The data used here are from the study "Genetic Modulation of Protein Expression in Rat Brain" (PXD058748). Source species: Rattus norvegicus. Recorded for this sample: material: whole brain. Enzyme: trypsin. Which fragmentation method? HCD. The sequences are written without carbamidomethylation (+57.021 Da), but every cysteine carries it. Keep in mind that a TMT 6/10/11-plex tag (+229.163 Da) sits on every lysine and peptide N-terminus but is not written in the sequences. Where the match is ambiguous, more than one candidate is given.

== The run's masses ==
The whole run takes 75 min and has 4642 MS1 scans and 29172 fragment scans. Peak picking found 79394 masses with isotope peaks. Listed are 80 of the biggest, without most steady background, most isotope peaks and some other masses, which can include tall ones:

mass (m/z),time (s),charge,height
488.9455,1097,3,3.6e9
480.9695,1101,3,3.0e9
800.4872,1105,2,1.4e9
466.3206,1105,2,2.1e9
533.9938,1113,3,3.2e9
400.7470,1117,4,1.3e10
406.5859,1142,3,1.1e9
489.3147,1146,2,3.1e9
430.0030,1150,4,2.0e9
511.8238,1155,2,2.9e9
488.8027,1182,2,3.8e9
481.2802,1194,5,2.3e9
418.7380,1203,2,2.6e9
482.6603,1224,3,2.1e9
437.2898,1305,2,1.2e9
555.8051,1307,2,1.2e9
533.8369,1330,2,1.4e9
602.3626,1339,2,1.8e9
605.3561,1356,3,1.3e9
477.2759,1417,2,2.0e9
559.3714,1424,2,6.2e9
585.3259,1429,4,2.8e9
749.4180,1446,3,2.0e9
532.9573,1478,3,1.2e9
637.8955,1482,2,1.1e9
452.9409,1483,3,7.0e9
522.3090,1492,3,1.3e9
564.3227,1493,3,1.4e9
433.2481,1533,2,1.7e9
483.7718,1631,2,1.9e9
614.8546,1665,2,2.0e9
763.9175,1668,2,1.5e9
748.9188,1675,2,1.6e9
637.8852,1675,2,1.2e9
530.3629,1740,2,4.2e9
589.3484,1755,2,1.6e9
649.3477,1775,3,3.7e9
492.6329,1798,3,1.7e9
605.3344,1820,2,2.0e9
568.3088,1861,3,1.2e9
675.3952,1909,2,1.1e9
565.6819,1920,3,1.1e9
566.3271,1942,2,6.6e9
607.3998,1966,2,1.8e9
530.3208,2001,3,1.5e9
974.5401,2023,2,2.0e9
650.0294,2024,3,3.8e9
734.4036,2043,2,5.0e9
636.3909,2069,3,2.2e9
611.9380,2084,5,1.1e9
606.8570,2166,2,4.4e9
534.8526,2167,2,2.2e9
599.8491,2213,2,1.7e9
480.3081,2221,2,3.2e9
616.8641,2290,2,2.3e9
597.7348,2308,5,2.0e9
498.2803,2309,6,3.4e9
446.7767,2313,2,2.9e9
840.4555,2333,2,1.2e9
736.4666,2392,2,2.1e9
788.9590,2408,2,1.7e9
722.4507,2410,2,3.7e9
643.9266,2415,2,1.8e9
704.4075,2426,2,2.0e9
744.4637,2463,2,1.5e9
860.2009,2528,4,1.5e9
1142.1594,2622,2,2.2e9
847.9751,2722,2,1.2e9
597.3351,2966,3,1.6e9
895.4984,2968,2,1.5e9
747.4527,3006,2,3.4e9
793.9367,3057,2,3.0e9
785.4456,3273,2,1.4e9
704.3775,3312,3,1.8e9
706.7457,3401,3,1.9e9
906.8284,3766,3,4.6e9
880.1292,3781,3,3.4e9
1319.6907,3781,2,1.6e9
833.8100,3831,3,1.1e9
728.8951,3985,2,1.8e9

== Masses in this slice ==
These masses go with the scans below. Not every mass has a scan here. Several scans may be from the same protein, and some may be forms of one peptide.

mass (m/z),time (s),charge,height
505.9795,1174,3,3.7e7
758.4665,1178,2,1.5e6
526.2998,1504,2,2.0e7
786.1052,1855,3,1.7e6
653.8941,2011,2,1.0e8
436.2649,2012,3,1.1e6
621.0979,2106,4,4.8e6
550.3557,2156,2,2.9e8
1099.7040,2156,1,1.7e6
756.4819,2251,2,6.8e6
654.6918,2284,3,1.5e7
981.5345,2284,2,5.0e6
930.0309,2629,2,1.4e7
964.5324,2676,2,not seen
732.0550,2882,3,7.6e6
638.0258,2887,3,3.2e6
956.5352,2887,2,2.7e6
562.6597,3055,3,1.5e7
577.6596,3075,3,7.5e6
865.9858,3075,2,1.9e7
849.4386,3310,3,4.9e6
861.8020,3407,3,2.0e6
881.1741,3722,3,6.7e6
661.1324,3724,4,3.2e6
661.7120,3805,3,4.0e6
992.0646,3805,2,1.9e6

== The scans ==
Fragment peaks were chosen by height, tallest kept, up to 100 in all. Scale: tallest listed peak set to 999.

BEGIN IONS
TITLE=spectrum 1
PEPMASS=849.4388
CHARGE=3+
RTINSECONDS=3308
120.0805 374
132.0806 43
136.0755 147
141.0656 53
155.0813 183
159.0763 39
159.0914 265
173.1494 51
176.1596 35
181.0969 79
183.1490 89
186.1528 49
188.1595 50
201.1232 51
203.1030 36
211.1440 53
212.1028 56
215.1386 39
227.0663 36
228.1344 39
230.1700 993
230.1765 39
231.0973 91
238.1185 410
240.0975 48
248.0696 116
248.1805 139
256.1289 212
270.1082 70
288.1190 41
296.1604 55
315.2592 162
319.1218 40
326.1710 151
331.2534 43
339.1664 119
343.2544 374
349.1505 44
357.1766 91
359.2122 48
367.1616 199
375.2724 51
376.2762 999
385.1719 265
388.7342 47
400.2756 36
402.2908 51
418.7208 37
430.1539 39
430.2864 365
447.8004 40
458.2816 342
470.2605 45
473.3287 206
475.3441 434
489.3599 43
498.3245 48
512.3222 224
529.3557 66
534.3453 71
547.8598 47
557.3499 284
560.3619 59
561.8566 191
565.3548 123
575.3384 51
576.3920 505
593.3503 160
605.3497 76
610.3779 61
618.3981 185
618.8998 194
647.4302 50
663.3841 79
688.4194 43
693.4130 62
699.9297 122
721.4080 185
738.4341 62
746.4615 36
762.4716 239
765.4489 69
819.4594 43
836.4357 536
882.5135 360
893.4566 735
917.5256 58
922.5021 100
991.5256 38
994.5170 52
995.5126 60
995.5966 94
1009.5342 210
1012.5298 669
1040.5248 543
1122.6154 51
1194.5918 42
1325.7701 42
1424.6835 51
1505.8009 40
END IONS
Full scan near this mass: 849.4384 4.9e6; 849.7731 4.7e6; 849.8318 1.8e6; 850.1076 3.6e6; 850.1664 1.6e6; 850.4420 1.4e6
Top candidate: LSYQDGFPGTEISCWTVK, secure, 99%
Protein: Inter alpha-trypsin inhibitor, heavy chain 4 (Itih4, F7EYF5)
Labelled peaks: 120.08 [immonium F], 136.08 [immonium Y], 141.07 [GT-H2O internal], 155.08 [PG internal], 159.08 [GT internal], 159.09 [immonium W], 201.12 [IS internal], 203.10 [TE-CO internal], 230.17 [whole tag], 231.10 [TE internal], 238.12 [PGT-H2O internal], 248.07 [SC internal], 256.13 [PGT internal], 270.11 [GTE-H2O internal], 288.12 [GTE internal], 315.26 [a1], 343.25 [b1], 376.28 [y1], 385.17 [PGTE internal], 402.29 [a2], 430.29 [b2], 475.34 [y2], 565.35 [a3], 575.34 [b3-H2O], 576.39 [y3], 593.35 [b3], 693.41 [a4], 721.41 [b4], 762.47 [y4], 836.44 [b5], 893.46 [b6], 922.50 [y5], 991.53 [y6-H2O], 1009.53 [y6], 1012.53 [a7], 1040.52 [b7], 1122.62 [y7], 1194.59 [b9], 1424.68 [b11]

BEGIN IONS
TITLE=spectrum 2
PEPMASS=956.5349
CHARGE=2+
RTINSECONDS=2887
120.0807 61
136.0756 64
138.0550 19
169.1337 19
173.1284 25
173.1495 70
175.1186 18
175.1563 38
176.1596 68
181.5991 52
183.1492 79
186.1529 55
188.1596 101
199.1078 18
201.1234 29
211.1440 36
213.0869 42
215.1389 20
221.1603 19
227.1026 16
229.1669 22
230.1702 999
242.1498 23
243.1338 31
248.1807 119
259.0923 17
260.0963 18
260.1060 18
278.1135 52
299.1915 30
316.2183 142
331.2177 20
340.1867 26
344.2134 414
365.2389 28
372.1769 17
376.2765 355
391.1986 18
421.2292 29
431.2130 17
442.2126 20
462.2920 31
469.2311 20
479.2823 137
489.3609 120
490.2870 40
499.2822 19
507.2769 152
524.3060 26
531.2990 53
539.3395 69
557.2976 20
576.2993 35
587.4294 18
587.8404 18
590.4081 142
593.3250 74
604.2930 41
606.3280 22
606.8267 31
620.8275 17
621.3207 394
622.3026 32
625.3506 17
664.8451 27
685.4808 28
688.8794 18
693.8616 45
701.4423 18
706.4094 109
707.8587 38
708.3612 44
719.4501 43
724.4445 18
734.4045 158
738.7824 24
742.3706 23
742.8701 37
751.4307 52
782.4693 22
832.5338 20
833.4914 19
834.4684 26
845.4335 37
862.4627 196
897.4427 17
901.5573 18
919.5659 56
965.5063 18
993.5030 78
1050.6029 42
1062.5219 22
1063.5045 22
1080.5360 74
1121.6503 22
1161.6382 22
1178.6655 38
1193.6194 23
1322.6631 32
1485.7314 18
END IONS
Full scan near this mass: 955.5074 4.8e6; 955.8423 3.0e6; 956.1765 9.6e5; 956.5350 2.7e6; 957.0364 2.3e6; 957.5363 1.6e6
Top candidate: NYNLQMSLETLK, secure, 99%
Protein: Ryanodine receptor 2 (Ryr2, B0LPN4)
Labelled peaks: 136.08 [immonium Y], 173.13 [SL-CO internal], 201.12 [SL internal], 215.14 [TL internal], 230.17 [whole tag], 242.15 [LQ internal], 243.13 [LE internal], 260.11 [QM internal], 278.11 [YN internal], 316.22 [a1], 344.21 [b1], 376.28 [y1], 391.20 [YNL internal], 431.21 [SLET internal], 479.28 [a2], 489.36 [y2], 507.28 [b2], 590.41 [y3], 593.33 [a3], 604.29 [b3-NH3], 621.32 [b3], 701.44 [y4-H2O], 706.41 [a4], 719.45 [y4], 734.40 [b4], 832.53 [y5], 834.47 [a5], 845.43 [b5-NH3], 862.46 [b5], 901.56 [y6-H2O], 919.57 [y6], 965.51 [a6], 993.50 [b6], 1050.60 [y7], 1062.52 [b7-H2O], 1063.50 [b7-NH3], 1080.54 [b7], 1161.64 [y8-NH3], 1178.67 [y8], 1193.62 [b8], 1322.66 [b9]

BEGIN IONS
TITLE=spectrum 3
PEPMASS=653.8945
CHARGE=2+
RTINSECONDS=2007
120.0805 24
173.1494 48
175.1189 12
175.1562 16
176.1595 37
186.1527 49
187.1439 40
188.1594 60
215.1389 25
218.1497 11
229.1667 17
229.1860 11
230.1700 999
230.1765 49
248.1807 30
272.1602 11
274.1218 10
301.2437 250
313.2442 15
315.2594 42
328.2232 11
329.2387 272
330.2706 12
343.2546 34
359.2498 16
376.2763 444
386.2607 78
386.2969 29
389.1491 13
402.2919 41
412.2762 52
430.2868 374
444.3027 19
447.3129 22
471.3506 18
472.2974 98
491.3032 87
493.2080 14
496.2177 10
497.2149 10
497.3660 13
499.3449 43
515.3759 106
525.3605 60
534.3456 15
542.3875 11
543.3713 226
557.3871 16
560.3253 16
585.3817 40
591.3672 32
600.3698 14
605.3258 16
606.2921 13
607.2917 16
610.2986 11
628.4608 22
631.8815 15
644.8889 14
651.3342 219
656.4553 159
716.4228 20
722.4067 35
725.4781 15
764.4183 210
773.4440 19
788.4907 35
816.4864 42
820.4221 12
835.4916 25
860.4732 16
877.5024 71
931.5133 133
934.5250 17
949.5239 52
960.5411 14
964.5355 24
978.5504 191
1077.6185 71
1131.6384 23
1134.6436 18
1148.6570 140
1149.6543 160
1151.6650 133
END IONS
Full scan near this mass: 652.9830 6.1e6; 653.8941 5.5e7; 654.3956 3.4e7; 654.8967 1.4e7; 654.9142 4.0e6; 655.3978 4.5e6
Top candidate: IEIMGSAK, probable, 95%
Protein: Ryanodine receptor 2 (Ryr2, B0LPN4)
Labelled peaks: 230.17 [whole tag], 315.26 [a1], 343.25 [b1], 359.25 [y1-NH3], 376.28 [y1], 430.29 [y2-NH3], 444.30 [a2], 447.31 [y2], 472.30 [b2], 534.35 [y3], 557.39 [a3], 585.38 [b3], 591.37 [y4], 644.89 [parent-H2O(2+)], 716.42 [b4], 722.41 [y5], 773.44 [b5], 835.49 [y6], 860.47 [b6], 931.51 [b7], 964.54 [y7]
Likely also present: VTILCDK, 2+, precursor 653.89. Ions: 491.30 [y2], 543.37 [b3], 651.33 [y3], 656.46 [b4], 764.42 [y4], 816.49 [b5], 877.50 [y5], 978.55 [y6]

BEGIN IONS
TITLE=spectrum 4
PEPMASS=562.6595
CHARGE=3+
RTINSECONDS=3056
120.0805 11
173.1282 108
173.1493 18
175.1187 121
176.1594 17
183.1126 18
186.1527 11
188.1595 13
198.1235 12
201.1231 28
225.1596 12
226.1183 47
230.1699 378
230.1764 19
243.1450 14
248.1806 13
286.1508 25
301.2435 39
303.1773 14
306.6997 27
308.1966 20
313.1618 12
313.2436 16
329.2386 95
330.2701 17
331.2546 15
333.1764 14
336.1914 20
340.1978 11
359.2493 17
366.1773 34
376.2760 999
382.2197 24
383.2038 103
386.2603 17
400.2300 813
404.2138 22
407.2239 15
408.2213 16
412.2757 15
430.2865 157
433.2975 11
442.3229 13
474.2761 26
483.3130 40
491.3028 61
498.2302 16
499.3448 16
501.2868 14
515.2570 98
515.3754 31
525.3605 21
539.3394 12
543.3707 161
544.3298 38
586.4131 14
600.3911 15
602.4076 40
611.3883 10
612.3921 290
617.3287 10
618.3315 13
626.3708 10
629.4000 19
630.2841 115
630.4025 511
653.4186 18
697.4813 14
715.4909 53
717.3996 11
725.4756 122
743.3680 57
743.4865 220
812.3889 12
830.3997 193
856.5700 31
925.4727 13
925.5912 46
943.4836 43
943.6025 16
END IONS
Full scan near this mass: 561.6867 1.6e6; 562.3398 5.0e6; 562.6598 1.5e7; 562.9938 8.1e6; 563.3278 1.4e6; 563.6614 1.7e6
Top candidate: VTISLLSLDDPQR, secure, 99%
Protein: Inter alpha-trypsin inhibitor, heavy chain 4 (Itih4, F7EYF5)
Labelled peaks: 173.13 [IS-CO internal], 175.12 [y1], 183.11 [IS-H2O internal], 198.12 [PQ-CO internal], 201.12 [IS internal], 226.12 [PQ internal], 230.17 [whole tag], 286.15 [y2-NH3], 301.24 [a1], 303.18 [y2], 329.24 [b1], 382.22 [y3-H2O], 383.20 [y3-NH3], 400.23 [y3], 412.28 [b2-H2O], 430.29 [b2], 498.23 [y4-NH3], 515.26 [y4], 515.38 [a3], 525.36 [b3-H2O], 543.37 [b3], 602.41 [a4], 612.39 [b4-H2O], 630.28 [y5], 630.40 [b4], 715.49 [a5], 725.48 [b5-H2O], 743.37 [y6], 743.49 [b5], 812.39 [y7-H2O], 830.40 [y7], 856.57 [b6], 925.47 [y8-H2O], 925.59 [b7-H2O], 943.48 [y8], 943.60 [b7]

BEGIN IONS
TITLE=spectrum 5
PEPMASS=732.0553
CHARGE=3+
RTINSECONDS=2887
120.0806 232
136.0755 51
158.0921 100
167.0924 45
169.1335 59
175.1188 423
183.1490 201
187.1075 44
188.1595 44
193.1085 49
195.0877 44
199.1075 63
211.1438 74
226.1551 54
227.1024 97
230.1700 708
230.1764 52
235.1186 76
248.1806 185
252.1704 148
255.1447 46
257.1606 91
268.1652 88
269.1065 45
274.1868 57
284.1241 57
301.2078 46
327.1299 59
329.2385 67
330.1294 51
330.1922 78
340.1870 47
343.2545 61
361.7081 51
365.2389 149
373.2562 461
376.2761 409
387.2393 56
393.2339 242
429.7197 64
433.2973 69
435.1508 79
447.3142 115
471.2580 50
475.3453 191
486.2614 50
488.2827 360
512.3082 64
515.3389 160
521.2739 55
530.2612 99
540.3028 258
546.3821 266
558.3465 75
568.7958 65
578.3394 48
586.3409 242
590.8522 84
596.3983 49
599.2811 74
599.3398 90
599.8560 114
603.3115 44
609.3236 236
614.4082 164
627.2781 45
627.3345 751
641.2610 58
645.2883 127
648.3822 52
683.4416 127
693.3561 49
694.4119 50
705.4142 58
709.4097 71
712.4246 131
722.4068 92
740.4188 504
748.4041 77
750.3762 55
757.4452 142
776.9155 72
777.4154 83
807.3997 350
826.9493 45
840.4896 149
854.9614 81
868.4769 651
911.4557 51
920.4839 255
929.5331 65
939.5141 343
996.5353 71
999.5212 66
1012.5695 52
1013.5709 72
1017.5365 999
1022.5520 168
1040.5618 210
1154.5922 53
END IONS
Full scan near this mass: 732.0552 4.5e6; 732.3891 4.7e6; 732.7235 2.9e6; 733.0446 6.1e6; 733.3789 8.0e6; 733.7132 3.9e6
Top candidate: YFSLQATHPLGFDDVVR, secure, 99%
Protein: A-kinase anchor protein 10, mitochondrial (Akap10, A0A8I6ABZ8)
Labelled peaks: 120.08 [immonium F], 136.08 [immonium Y], 158.09 [y1-NH3], 175.12 [y1], 183.15 [PL-CO internal], 211.14 [PL internal], 230.17 [whole tag], 235.12 [HP internal], 257.16 [y2-NH3], 268.17 [PLG internal], 274.19 [y2], 330.13 [DDV internal], 365.24 [a1], 373.26 [y3], 393.23 [b1], 435.15 [GFDD internal], 471.26 [y4-NH3], 488.28 [y4], 512.31 [a2], 530.26 [PLGFD internal], 540.30 [b2], 568.80 [y10-H2O(2+)], 599.34 [a3], 603.31 [y5], 609.32 [b3-H2O], 627.33 [b3], 645.29 [PLGFDD internal], 712.42 [a4], 722.41 [b4-H2O], 740.42 [b4], 750.38 [y6], 807.40 [y7], 868.48 [b5], 911.46 [b14(2+)], 920.48 [y8], 939.51 [b6], 999.52 [y9-H2O], 1012.57 [a7], 1017.54 [y9], 1022.55 [b7-H2O], 1040.56 [b7], 1154.59 [y10]

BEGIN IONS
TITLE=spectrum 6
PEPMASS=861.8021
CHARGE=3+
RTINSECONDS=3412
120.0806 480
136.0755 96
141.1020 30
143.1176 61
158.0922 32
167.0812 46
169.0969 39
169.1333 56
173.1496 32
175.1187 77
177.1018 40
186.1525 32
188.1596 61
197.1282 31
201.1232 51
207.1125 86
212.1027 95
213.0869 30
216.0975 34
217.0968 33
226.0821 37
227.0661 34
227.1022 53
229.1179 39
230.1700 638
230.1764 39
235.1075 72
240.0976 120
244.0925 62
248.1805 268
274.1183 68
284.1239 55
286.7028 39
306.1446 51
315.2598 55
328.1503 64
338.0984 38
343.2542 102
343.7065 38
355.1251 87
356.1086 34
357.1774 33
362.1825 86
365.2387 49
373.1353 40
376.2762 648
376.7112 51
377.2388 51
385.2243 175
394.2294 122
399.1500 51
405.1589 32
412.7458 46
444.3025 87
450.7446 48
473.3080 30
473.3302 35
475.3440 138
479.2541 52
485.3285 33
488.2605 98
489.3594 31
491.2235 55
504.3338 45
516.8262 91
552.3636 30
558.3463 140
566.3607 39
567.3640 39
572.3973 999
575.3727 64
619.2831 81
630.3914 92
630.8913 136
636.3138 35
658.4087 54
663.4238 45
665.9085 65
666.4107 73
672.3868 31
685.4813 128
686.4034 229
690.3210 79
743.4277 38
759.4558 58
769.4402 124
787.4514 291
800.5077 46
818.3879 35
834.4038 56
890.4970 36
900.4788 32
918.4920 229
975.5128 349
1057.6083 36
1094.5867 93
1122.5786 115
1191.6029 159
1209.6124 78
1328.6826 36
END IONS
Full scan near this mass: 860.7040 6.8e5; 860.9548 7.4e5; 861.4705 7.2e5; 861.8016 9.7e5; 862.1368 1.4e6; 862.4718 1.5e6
Top candidate: LTNQTMGFSFAVEQDIPVK, secure, 99%
Protein: Alpha-1-macroglobulin (A1m, Q63041)
Labelled peaks: 120.08 [immonium F], 169.13 [PV-CO internal], 197.13 [PV internal], 201.12 [VE-CO internal], 207.11 [FS-CO internal], 216.10 [TN internal], 217.10 [FS-H2O internal], 229.12 [VE internal], 230.17 [whole tag], 235.11 [FS internal], 244.09 [QD internal], 286.70 [y3(2+)], 306.14 [SFA internal], 315.26 [a1], 343.25 [b1], 355.13 [EQD-H2O internal], 357.18 [VEQ internal], 373.14 [EQD internal], 376.28 [y1], 444.30 [b2], 475.34 [y2], 558.35 [b3], 572.40 [y3], 658.41 [a4], 685.48 [y4], 686.40 [b4], 759.46 [a5], 769.44 [b5-H2O], 787.45 [b5], 800.51 [y5], 890.50 [a6], 900.48 [b6-H2O], 918.49 [b6], 975.51 [b7], 1057.61 [y7], 1094.59 [a8], 1122.58 [b8], 1191.60 [b9-H2O], 1209.61 [b9]

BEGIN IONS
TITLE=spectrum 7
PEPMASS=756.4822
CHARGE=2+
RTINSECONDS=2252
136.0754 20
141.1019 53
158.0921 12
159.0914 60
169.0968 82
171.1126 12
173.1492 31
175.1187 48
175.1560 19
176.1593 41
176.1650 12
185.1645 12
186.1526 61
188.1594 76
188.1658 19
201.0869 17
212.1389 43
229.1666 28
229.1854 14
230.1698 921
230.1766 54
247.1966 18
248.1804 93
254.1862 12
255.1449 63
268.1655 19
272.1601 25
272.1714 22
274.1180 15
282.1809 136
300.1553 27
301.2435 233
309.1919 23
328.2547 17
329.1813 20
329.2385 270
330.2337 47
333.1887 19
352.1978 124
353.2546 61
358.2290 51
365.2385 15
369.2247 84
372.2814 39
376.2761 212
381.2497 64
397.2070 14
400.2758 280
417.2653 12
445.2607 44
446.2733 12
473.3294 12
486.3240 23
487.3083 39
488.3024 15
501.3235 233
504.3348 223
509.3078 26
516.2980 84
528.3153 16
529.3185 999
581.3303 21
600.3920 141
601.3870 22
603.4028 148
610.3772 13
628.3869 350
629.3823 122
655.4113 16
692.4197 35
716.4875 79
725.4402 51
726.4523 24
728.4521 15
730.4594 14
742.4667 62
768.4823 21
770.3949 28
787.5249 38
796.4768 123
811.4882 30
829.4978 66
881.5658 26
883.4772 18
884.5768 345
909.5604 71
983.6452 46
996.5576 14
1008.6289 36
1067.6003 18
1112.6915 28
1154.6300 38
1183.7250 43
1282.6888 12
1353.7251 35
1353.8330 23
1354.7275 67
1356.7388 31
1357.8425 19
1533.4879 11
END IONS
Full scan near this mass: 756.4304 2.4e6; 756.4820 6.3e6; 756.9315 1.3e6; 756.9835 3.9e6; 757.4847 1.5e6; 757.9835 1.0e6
Top candidate: VAEVPALVQK, secure, 99%
Protein: Alpha-1-macroglobulin (A1m, Q63041)
Labelled peaks: 141.10 [PA-CO internal], 169.10 [PA internal], 201.09 [AE internal], 230.17 [whole tag], 268.17 [VPA internal], 282.18 [PAL internal], 300.16 [AEV internal], 301.24 [a1], 329.24 [b1], 372.28 [a2], 376.28 [y1], 381.25 [VPAL internal], 397.21 [AEVP internal], 400.28 [b2], 486.32 [y2-H2O], 487.31 [y2-NH3], 501.32 [a3], 504.33 [y2], 509.31 [PALVQ internal], 529.32 [b3], 600.39 [a4], 603.40 [y3], 610.38 [b4-H2O], 628.39 [b4], 716.49 [y4], 725.44 [b5], 768.48 [a6], 787.52 [y5], 796.48 [b6], 881.57 [a7], 884.58 [y6], 909.56 [b7], 983.65 [y7], 1008.63 [b8], 1112.69 [y8], 1183.73 [y9]

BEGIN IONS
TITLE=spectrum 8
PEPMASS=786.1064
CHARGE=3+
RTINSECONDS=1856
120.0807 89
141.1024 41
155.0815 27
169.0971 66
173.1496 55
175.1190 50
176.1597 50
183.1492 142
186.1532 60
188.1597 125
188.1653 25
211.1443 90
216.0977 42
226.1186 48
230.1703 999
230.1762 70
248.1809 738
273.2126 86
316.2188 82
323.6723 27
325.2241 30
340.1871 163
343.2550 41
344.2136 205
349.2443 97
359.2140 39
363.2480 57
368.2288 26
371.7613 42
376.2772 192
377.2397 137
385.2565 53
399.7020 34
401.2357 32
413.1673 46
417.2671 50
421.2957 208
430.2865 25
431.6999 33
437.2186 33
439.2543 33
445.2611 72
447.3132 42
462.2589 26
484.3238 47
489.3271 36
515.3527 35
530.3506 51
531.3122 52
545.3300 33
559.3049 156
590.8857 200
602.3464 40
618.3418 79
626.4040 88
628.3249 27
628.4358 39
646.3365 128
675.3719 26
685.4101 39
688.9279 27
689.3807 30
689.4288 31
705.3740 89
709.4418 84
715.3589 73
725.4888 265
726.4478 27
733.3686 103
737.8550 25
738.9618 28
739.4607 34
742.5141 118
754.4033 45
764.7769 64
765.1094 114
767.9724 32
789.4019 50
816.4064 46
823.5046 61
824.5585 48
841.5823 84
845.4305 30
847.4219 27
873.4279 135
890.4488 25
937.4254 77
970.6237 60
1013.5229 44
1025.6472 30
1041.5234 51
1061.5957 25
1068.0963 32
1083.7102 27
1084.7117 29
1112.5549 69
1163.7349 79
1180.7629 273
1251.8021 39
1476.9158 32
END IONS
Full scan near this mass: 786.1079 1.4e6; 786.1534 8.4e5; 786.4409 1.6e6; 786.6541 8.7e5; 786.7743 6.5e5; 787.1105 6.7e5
Top candidate: NTNSSM[Oxidation]GPAAPLEVPLRK, secure, 99%
Protein: Tudor and KH domain-containing protein (Tdrkh, A6K2Q7)
Labelled peaks: 226.12 [GPA internal], 230.17 [whole tag], 316.22 [a1], 340.19 [PLE internal], 344.21 [b1], 363.25 [y4-NH3(2+)], 371.76 [y4(2+)], 376.28 [y1], 417.27 [a2], 421.30 [y5(2+)], 439.25 [PLEV internal], 445.26 [b2], 515.35 [y2-NH3], 531.31 [a3], 559.30 [b3], 590.89 [y8(2+)], 618.34 [a4], 626.40 [y9(2+)], 628.32 [b4-H2O], 628.44 [y3-NH3], 646.34 [b4], 705.37 [a5], 715.36 [b5-H2O], 725.49 [y4-NH3], 733.37 [b5], 738.96 [y12(2+)], 739.46 [y12(2+) 13C], 742.51 [y4], 764.78 [parent-CH4SO(3+)], 765.11 [parent-CH4SO(3+) 13C], 816.41 [b6-CH4SO], 824.56 [y5-NH3], 841.58 [y5], 873.43 [b7-CH4SO], 937.43 [b7], 970.62 [y6], 1041.52 [b9-CH4SO], 1083.71 [y7], 1084.71 [y7 13C], 1112.55 [b10-CH4SO], 1163.73 [y8-NH3], 1180.76 [y8], 1251.80 [y9], 1476.92 [y12]

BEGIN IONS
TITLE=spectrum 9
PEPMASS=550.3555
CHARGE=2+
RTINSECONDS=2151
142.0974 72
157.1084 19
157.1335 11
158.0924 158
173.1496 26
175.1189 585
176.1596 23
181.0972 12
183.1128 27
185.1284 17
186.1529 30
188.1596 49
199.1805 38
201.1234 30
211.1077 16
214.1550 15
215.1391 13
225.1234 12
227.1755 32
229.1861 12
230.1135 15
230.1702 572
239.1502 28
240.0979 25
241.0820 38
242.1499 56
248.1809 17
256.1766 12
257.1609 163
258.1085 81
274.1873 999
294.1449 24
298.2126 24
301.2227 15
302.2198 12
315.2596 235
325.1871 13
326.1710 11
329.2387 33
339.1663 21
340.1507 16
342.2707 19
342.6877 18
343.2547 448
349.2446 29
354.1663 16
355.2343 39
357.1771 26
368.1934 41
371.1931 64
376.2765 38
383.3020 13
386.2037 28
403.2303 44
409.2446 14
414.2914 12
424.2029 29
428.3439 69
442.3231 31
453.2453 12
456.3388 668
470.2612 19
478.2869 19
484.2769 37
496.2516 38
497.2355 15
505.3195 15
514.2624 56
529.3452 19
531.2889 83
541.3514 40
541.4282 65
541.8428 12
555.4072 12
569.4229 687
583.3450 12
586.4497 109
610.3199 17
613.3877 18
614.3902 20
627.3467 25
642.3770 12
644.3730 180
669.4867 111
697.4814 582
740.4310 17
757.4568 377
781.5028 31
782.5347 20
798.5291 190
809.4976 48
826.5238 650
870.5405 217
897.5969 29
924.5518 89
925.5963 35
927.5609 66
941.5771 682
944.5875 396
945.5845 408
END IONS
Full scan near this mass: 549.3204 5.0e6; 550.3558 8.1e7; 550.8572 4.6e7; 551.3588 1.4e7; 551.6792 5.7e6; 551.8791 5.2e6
Top candidate: LLLQEVR, secure, 99%
Protein: Alpha-1-macroglobulin (A1m, Q63041)
Labelled peaks: 157.11 [y1-H2O], 158.09 [y1-NH3], 175.12 [y1], 199.18 [LL-CO internal], 214.16 [LQ-CO internal], 227.18 [LL internal], 230.11 [QE-CO internal], 230.17 [whole tag], 240.10 [QE-H2O internal], 242.15 [LQ internal], 256.18 [y2-H2O], 257.16 [y2-NH3], 258.11 [QE internal], 274.19 [y2], 315.26 [a1], 339.17 [QEV-H2O internal], 343.25 [b1], 355.23 [LLQ internal], 357.18 [QEV internal], 371.19 [LQE internal], 386.20 [y3-NH3], 403.23 [y3], 428.34 [a2], 456.34 [b2], 470.26 [LQEV internal], 484.28 [LLQE internal], 514.26 [y4-NH3], 531.29 [y4], 541.35 [parent-H2O(2+)], 541.43 [a3], 541.84 [parent-NH3(2+)], 569.42 [b3], 627.35 [y5-NH3], 644.37 [y5], 669.49 [a4], 697.48 [b4], 740.43 [y6-NH3], 757.46 [y6], 798.53 [a5], 809.50 [b5-NH3], 826.52 [b5], 897.60 [a6], 925.60 [b6]

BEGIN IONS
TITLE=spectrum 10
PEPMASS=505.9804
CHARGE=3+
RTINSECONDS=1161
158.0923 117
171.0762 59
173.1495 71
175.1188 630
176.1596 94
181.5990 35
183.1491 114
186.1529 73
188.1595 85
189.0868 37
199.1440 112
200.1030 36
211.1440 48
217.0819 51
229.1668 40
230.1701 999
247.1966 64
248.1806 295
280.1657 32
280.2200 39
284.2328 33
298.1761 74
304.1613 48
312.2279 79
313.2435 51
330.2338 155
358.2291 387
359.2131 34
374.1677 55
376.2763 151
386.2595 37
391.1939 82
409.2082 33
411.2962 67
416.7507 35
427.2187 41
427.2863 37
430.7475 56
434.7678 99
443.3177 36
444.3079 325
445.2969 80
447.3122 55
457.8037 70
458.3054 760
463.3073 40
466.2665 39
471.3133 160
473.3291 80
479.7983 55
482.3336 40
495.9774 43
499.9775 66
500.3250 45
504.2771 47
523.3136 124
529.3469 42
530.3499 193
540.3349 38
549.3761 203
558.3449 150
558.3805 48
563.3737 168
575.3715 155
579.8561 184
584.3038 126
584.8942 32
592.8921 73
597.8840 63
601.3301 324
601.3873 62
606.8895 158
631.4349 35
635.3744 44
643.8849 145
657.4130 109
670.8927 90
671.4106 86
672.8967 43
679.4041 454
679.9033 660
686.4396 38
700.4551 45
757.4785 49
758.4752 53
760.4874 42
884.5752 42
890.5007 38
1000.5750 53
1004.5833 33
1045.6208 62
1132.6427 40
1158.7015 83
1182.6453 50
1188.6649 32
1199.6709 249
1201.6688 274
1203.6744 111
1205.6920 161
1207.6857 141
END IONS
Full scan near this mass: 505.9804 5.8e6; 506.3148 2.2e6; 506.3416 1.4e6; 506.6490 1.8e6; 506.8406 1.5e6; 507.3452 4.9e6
Top candidate: QLSKPLSER, secure, 99%
Protein: Phosphofurin acidic cluster sorting protein 1 (Pacs1, O88588)
Labelled peaks: 158.09 [y1-NH3], 175.12 [y1], 230.17 [whole tag], 280.17 [PLS-H2O internal], 298.18 [PLS internal], 304.16 [y2], 330.23 [a1], 358.23 [b1], 374.17 [y3-NH3], 391.19 [y3], 427.22 [PLSE internal], 443.32 [a2], 458.31 [b4(2+)], 471.31 [b2], 479.80 [y6(2+)], 499.98 [parent-H2O(3+)], 504.28 [y4], 523.31 [y7(2+)], 530.35 [a3], 540.33 [b3-H2O], 558.34 [b3], 558.38 [LSK internal], 563.37 [b6(2+)], 579.86 [y8(2+)], 584.30 [y5-NH3], 597.88 [b7-H2O(2+)], 601.33 [y5], 606.89 [b7(2+)], 671.41 [b8(2+)], 1045.62 [y7], 1158.70 [y8]

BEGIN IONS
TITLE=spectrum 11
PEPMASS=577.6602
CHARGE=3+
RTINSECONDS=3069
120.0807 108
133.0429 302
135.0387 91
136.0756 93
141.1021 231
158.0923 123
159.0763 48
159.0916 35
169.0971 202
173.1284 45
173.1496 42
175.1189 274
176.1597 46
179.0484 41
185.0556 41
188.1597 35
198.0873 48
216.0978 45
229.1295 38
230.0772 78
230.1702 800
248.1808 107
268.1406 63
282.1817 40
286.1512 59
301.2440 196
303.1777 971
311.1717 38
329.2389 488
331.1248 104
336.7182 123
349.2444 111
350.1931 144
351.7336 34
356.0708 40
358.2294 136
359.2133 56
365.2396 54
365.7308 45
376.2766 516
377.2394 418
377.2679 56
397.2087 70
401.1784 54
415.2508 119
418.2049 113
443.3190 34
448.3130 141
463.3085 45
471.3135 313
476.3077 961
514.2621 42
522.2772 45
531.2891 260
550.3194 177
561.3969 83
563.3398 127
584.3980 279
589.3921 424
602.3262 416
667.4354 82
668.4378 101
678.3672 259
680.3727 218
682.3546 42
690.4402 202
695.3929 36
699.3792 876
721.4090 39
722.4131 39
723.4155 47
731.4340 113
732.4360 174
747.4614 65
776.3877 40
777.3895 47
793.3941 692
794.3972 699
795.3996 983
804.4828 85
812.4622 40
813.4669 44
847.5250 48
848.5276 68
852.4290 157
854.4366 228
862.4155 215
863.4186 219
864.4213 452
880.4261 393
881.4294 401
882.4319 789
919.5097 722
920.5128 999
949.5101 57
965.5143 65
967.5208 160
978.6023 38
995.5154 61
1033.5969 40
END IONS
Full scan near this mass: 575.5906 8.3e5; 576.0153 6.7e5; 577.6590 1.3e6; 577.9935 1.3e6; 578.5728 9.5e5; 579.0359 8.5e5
Top candidate: VFLTGGDLPALDGAR, secure, 99%
Protein: Gamma-aminobutyric acid type B receptor subunit 1 (Gabbr1, Q9Z0U4)
Labelled peaks: 120.08 [immonium F], 158.09 [y1-NH3], 175.12 [y1], 198.09 [TGG-H2O internal], 216.10 [TGG internal], 229.13 [y2-NH3], 230.08 [GGD internal], 230.17 [whole tag], 282.18 [LPA internal], 286.15 [y3-NH3], 301.24 [a1], 303.18 [y3], 329.24 [b1], 331.12 [TGGD internal], 350.19 [y7(2+)], 397.21 [DLPA internal], 401.18 [y4-NH3], 418.20 [y4], 448.31 [a2], 476.31 [b2], 514.26 [y5-NH3], 531.29 [y5], 561.40 [a3], 589.39 [b3], 602.33 [y6], 682.35 [y7-NH3], 690.44 [b4], 699.38 [y7], 747.46 [b5], 804.48 [b6], 812.46 [y8], 919.51 [b7]

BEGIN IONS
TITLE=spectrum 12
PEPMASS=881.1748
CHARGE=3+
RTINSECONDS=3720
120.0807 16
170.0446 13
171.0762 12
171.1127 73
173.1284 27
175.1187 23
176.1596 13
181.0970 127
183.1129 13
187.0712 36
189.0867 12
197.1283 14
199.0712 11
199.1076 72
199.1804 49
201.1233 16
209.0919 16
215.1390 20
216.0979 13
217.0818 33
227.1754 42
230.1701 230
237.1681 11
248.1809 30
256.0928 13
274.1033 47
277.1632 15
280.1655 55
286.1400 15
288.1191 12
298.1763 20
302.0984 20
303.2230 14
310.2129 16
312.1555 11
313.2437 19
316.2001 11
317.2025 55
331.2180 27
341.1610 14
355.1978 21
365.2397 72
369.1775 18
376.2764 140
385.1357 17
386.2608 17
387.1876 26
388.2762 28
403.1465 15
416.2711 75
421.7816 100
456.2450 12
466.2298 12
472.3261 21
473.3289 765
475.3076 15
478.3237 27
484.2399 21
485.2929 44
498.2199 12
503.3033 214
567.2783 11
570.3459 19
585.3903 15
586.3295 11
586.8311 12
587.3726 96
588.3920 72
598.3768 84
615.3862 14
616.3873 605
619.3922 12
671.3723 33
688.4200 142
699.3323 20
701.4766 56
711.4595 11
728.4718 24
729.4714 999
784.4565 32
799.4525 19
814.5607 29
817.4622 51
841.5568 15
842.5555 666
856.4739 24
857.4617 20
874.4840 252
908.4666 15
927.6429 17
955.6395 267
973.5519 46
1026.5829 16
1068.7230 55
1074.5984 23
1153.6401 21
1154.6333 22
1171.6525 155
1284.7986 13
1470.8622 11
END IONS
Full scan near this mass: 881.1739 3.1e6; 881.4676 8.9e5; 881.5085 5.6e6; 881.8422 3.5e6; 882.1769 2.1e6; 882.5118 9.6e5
Top candidate: SVSLIILLTDGEPTVGETNPK, secure, 99%
Protein: Inter alpha-trypsin inhibitor, heavy chain 4 (Itih4, F7EYF5)
Labelled peaks: 171.11 [PT-CO internal], 173.13 [SL-CO internal], 181.10 [PT-H2O internal], 183.11 [SL-H2O internal], 187.07 [GE internal], 189.09 [TD-CO internal], 197.13 [LT-H2O internal], 199.07 [TD-H2O internal], 199.11 [PT internal], 199.18 [LI-CO internal], 201.12 [SL internal], 215.14 [LT internal], 216.10 [TN internal], 217.08 [TD internal], 227.18 [LI internal], 230.17 [whole tag], 237.17 [y2(2+)], 256.09 [TDG-H2O internal], 274.10 [TDG internal], 280.17 [PTV-H2O internal], 286.14 [VGE internal], 288.12 [GET internal], 298.18 [PTV internal], 302.10 [DGE internal], 317.20 [b1], 355.20 [PTVG internal], 376.28 [y1], 387.19 [LTDG internal], 388.28 [a2], 403.15 [TDGE internal], 416.27 [b2], 473.33 [y2], 475.31 [a3], 484.24 [PTVGE internal], 485.29 [b3-H2O], 503.30 [b3], 570.35 [y3-NH3], 586.33 [y9(2+)], 586.83 [y9(2+) 13C], 587.37 [y3], 588.39 [a4], 598.38 [b4-H2O], 616.39 [b4], 688.42 [y4], 701.48 [a5], 711.46 [b5-H2O], 729.47 [b5], 799.45 [y5-H2O], 814.56 [a6], 817.46 [y5], 842.56 [b6], 856.47 [y6-H2O], 857.46 [y6-NH3], 874.48 [y6], 927.64 [a7], 955.64 [b7], 973.55 [y7], 1068.72 [b8], 1074.60 [y8], 1153.64 [y9-H2O], 1154.63 [y9-NH3], 1171.65 [y9], 1284.80 [b10], 1470.86 [b12]
Likely also present: TPWGIIEVENLNHCEFALLR, 3+, precursor 880.80. Ions: 175.12 [y1], 472.33 [y4], 619.39 [y5], 671.37 [b4], 784.46 [b5], 908.47 [y7], 1026.58 [b7]

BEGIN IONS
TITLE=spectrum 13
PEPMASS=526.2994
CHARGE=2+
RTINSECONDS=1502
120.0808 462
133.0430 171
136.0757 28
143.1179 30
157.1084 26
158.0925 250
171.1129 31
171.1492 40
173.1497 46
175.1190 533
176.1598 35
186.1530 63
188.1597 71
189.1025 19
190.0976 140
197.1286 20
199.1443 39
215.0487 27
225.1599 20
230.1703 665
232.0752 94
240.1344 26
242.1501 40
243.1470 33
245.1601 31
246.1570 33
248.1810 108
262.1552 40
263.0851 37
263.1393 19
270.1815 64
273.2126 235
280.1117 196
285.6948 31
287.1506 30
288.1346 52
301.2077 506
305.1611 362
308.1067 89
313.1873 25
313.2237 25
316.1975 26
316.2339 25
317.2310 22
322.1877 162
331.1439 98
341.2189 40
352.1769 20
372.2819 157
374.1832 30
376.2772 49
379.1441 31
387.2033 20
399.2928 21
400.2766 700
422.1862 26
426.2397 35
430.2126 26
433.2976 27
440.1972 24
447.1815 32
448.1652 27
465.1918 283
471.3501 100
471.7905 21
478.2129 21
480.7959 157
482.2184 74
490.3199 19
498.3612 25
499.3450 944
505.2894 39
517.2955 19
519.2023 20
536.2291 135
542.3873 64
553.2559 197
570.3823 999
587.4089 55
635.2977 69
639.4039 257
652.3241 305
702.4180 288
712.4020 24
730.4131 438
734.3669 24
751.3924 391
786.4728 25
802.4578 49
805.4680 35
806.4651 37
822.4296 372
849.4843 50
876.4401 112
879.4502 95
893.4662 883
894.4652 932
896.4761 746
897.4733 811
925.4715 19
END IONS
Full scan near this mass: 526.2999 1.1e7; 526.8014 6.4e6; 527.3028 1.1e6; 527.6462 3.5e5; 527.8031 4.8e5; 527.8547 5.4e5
Top candidate: AVVACFR, secure, 99%
Protein: Ryanodine receptor 2 (Ryr2, B0LPN4) (or a close relative)
Labelled peaks: 120.08 [immonium F], 133.04 [immonium C(cam)], 143.12 [VA-CO internal], 157.11 [y1-H2O], 158.09 [y1-NH3], 171.11 [VA internal], 171.15 [VV-CO internal], 175.12 [y1], 199.14 [VV internal], 230.17 [whole tag], 232.08 [AC internal], 270.18 [VVA internal], 273.21 [a1], 280.11 [CF-CO internal], 301.21 [b1], 305.16 [y2-NH3], 308.11 [CF internal], 322.19 [y2], 331.14 [VAC internal], 372.28 [a2], 379.14 [ACF internal], 400.28 [b2], 430.21 [VVAC internal], 465.19 [y3-NH3], 471.35 [a3], 478.21 [VACF internal], 482.22 [y3], 499.35 [b3], 517.30 [parent-H2O(2+)], 536.23 [y4-NH3], 542.39 [a4], 553.26 [y4], 570.38 [b4], 635.30 [y5-NH3], 652.32 [y5], 702.42 [a5], 712.40 [b5-H2O], 730.41 [b5], 734.37 [y6-NH3], 751.39 [y6]

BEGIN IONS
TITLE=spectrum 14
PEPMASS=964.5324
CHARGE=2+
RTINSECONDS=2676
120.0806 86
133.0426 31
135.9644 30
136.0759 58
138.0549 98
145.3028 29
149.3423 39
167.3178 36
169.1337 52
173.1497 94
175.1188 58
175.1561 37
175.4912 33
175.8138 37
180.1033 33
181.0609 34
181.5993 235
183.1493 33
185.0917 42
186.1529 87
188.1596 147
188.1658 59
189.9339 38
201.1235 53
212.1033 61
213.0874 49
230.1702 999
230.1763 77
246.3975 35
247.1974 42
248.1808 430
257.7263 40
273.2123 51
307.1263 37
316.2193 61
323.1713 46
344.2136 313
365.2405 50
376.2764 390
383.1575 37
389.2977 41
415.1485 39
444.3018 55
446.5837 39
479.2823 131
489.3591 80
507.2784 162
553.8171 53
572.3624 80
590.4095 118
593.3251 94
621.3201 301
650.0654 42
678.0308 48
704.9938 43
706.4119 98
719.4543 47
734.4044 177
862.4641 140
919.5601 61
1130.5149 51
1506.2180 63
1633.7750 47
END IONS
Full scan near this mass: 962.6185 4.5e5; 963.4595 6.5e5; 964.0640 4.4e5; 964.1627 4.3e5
Relative to scan 2, this peptide measures about 16.00 Da heavier. Recurring here: that scan's b3, b4, b5, y1, y2, y3, y4 and y6.
Top candidate: NYNLQM[Oxidation]SLETLK, secure, 99%
Protein: Ryanodine receptor 2 (Ryr2, B0LPN4)
Labelled peaks: 136.08 [immonium Y], 230.17 [whole tag], 316.22 [a1], 344.21 [b1], 376.28 [y1], 479.28 [a2], 489.36 [y2], 507.28 [b2], 590.41 [y3], 593.33 [a3], 621.32 [b3], 706.41 [a4], 719.45 [y4], 734.40 [b4], 862.46 [b5], 919.56 [y6]

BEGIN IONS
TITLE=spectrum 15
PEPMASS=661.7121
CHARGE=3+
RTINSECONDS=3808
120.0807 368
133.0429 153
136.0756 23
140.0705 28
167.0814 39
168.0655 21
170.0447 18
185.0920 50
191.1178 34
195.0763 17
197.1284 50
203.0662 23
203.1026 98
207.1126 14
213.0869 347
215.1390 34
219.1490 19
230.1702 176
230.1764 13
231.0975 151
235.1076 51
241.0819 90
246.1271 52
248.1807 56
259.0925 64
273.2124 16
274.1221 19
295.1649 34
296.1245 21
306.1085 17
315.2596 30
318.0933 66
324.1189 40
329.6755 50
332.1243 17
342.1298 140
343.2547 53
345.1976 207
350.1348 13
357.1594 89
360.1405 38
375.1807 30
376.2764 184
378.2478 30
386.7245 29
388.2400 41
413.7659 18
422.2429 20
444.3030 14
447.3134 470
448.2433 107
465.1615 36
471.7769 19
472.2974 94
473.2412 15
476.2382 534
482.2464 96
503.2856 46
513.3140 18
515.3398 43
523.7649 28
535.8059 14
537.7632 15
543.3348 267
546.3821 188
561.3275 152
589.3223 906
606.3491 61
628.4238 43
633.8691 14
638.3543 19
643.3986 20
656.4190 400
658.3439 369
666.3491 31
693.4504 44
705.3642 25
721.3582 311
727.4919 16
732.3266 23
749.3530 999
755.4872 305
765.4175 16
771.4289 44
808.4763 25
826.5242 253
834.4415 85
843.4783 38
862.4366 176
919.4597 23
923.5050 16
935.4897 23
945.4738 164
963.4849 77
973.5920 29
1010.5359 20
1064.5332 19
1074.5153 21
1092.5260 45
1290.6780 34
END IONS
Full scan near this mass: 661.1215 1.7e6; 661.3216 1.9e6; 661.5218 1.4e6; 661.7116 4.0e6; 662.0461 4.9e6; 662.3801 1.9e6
Top candidate: IEAIVAFSDDFVAK, secure, 99%
Protein: Ryanodine receptor 2 (Ryr2, B0LPN4)
Labelled peaks: 120.08 [immonium F], 230.17 [whole tag], 315.26 [a1], 318.09 [SDD internal], 332.12 [FSD-H2O internal], 343.25 [b1], 350.13 [FSD internal], 376.28 [y1], 444.30 [a2], 447.31 [y2], 465.16 [FSDD internal], 472.30 [b2], 515.34 [a3], 543.33 [b3], 546.38 [y3], 628.42 [a4], 656.42 [b4], 693.45 [y4], 727.49 [a5], 755.49 [b5], 808.48 [y5], 826.52 [b6], 923.51 [y6], 973.59 [b7], 1010.54 [y7], 1290.68 [b10]

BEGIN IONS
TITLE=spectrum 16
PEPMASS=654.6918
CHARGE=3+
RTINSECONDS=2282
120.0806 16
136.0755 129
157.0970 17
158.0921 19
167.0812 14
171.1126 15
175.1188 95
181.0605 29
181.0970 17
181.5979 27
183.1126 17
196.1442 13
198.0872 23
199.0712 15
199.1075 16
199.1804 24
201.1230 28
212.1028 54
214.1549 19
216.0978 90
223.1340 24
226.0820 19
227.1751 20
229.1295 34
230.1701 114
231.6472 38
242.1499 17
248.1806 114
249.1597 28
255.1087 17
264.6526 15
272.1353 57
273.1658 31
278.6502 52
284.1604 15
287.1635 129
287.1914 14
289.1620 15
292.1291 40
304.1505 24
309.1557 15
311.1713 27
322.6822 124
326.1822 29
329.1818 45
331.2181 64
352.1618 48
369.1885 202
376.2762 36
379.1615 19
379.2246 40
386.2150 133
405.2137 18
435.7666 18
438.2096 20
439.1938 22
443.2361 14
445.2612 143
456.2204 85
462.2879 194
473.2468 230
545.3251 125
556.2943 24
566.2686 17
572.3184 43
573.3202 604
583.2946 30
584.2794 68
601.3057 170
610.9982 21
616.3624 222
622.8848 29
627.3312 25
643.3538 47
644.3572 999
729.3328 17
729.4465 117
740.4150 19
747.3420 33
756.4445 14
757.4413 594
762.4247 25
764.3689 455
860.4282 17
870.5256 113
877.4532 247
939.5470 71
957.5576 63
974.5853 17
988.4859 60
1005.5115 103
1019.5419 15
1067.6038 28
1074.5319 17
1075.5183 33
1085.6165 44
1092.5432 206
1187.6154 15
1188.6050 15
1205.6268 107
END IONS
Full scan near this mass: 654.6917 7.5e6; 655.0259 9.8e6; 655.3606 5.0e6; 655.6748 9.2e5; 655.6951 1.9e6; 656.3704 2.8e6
Top candidate: TNQAILSQLYQSPNR, secure, 99%
Protein: ELAV-like protein 2 (Elavl2, Q8CH84)
Labelled peaks: 136.08 [immonium Y], 158.09 [y1-NH3], 175.12 [y1], 183.11 [LS-H2O internal], 198.09 [SQ-H2O internal], 199.18 [IL-CO internal], 201.12 [LS internal], 212.10 [PN internal], 214.15 [QL-CO internal], 216.10 [SQ internal], 227.18 [IL internal], 230.17 [whole tag], 242.15 [QL internal], 272.14 [y2-NH3], 289.16 [y2], 292.13 [YQ internal], 311.17 [LSQ-H2O internal], 329.18 [LSQ internal], 331.22 [b1], 369.19 [y3-NH3], 379.16 [YQS internal], 386.22 [y3], 405.21 [QLY internal], 445.26 [b2], 456.22 [y4-NH3], 473.25 [y4], 545.33 [a3], 556.29 [b3-NH3], 573.32 [b3], 583.29 [y5-H2O], 584.28 [y5-NH3], 601.31 [y5], 616.36 [a4], 627.33 [b4-NH3], 644.36 [b4], 729.45 [a5], 740.42 [b5-NH3], 747.34 [y6-NH3], 757.44 [b5], 764.37 [y6], 860.43 [y7-NH3], 870.53 [b6], 877.45 [y7], 939.55 [b7-H2O], 957.56 [b7], 988.49 [y8-NH3], 1005.51 [y8], 1067.60 [b8-H2O], 1074.53 [y9-H2O], 1075.52 [y9-NH3], 1085.62 [b8], 1092.54 [y9], 1187.62 [y10-H2O], 1188.61 [y10-NH3], 1205.63 [y10]

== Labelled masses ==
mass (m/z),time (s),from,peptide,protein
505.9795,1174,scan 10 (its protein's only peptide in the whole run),QLSKPLSER,Pacs1 (rests on one peptide)
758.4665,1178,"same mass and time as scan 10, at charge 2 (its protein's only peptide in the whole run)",QLSKPLSER,Pacs1 (rests on one peptide)
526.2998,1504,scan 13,AVVACFR,Ryr2 (or a close relative)
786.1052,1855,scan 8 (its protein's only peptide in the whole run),NTNSSM[Oxidation]GPAAPLEVPLRK,Tdrkh (rests on one peptide)
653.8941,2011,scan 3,IEIMGSAK,Ryr2
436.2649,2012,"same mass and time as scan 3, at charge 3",IEIMGSAK,Ryr2
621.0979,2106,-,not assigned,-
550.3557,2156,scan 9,LLLQEVR,A1m
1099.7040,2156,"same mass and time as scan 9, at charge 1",LLLQEVR,A1m
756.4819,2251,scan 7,VAEVPALVQK,A1m
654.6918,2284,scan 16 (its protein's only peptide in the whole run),TNQAILSQLYQSPNR,Elavl2 (rests on one peptide)
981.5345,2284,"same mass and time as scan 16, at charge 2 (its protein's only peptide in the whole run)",TNQAILSQLYQSPNR,Elavl2 (rests on one peptide)
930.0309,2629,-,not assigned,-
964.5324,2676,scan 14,NYNLQM[Oxidation]SLETLK,Ryr2
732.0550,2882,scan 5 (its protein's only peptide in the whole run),YFSLQATHPLGFDDVVR,Akap10 (rests on one peptide)
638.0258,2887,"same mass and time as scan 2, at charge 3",NYNLQMSLETLK,Ryr2
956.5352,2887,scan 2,NYNLQMSLETLK,Ryr2
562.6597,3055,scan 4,VTISLLSLDDPQR,Itih4
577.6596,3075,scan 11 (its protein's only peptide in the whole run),VFLTGGDLPALDGAR,Gabbr1 (rests on one peptide)
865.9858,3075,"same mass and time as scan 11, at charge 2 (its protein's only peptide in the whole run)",VFLTGGDLPALDGAR,Gabbr1 (rests on one peptide)
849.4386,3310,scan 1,LSYQDGFPGTEISCWTVK,Itih4
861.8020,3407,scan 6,LTNQTMGFSFAVEQDIPVK,A1m
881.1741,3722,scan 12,SVSLIILLTDGEPTVGETNPK,Itih4
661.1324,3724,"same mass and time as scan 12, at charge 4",SVSLIILLTDGEPTVGETNPK,Itih4
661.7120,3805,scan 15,IEAIVAFSDDFVAK,Ryr2
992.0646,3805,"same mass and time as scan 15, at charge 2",IEAIVAFSDDFVAK,Ryr2

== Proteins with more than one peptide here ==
- Scans 1, 4 and 12: 3 peptides of Inter alpha-trypsin inhibitor, heavy chain 4 (Itih4, F7EYF5). These scans cover residues 376-396, 852-864 and 915-932 of its 933 residues.
- Scans 2, 3, 13, 14 and 15: 4 peptides of Ryanodine receptor 2 (Ryr2, B0LPN4). These scans cover residues 923-934, 1914-1927, 3578-3584 and 4124-4131 of its 4955 residues. 1 of the peptides could also come from a close relative.
- Scans 6, 7 and 9: 3 peptides of Alpha-1-macroglobulin (A1m, Q63041). These scans cover residues 901-910, 1321-1327 and 1446-1464 of its 1500 residues.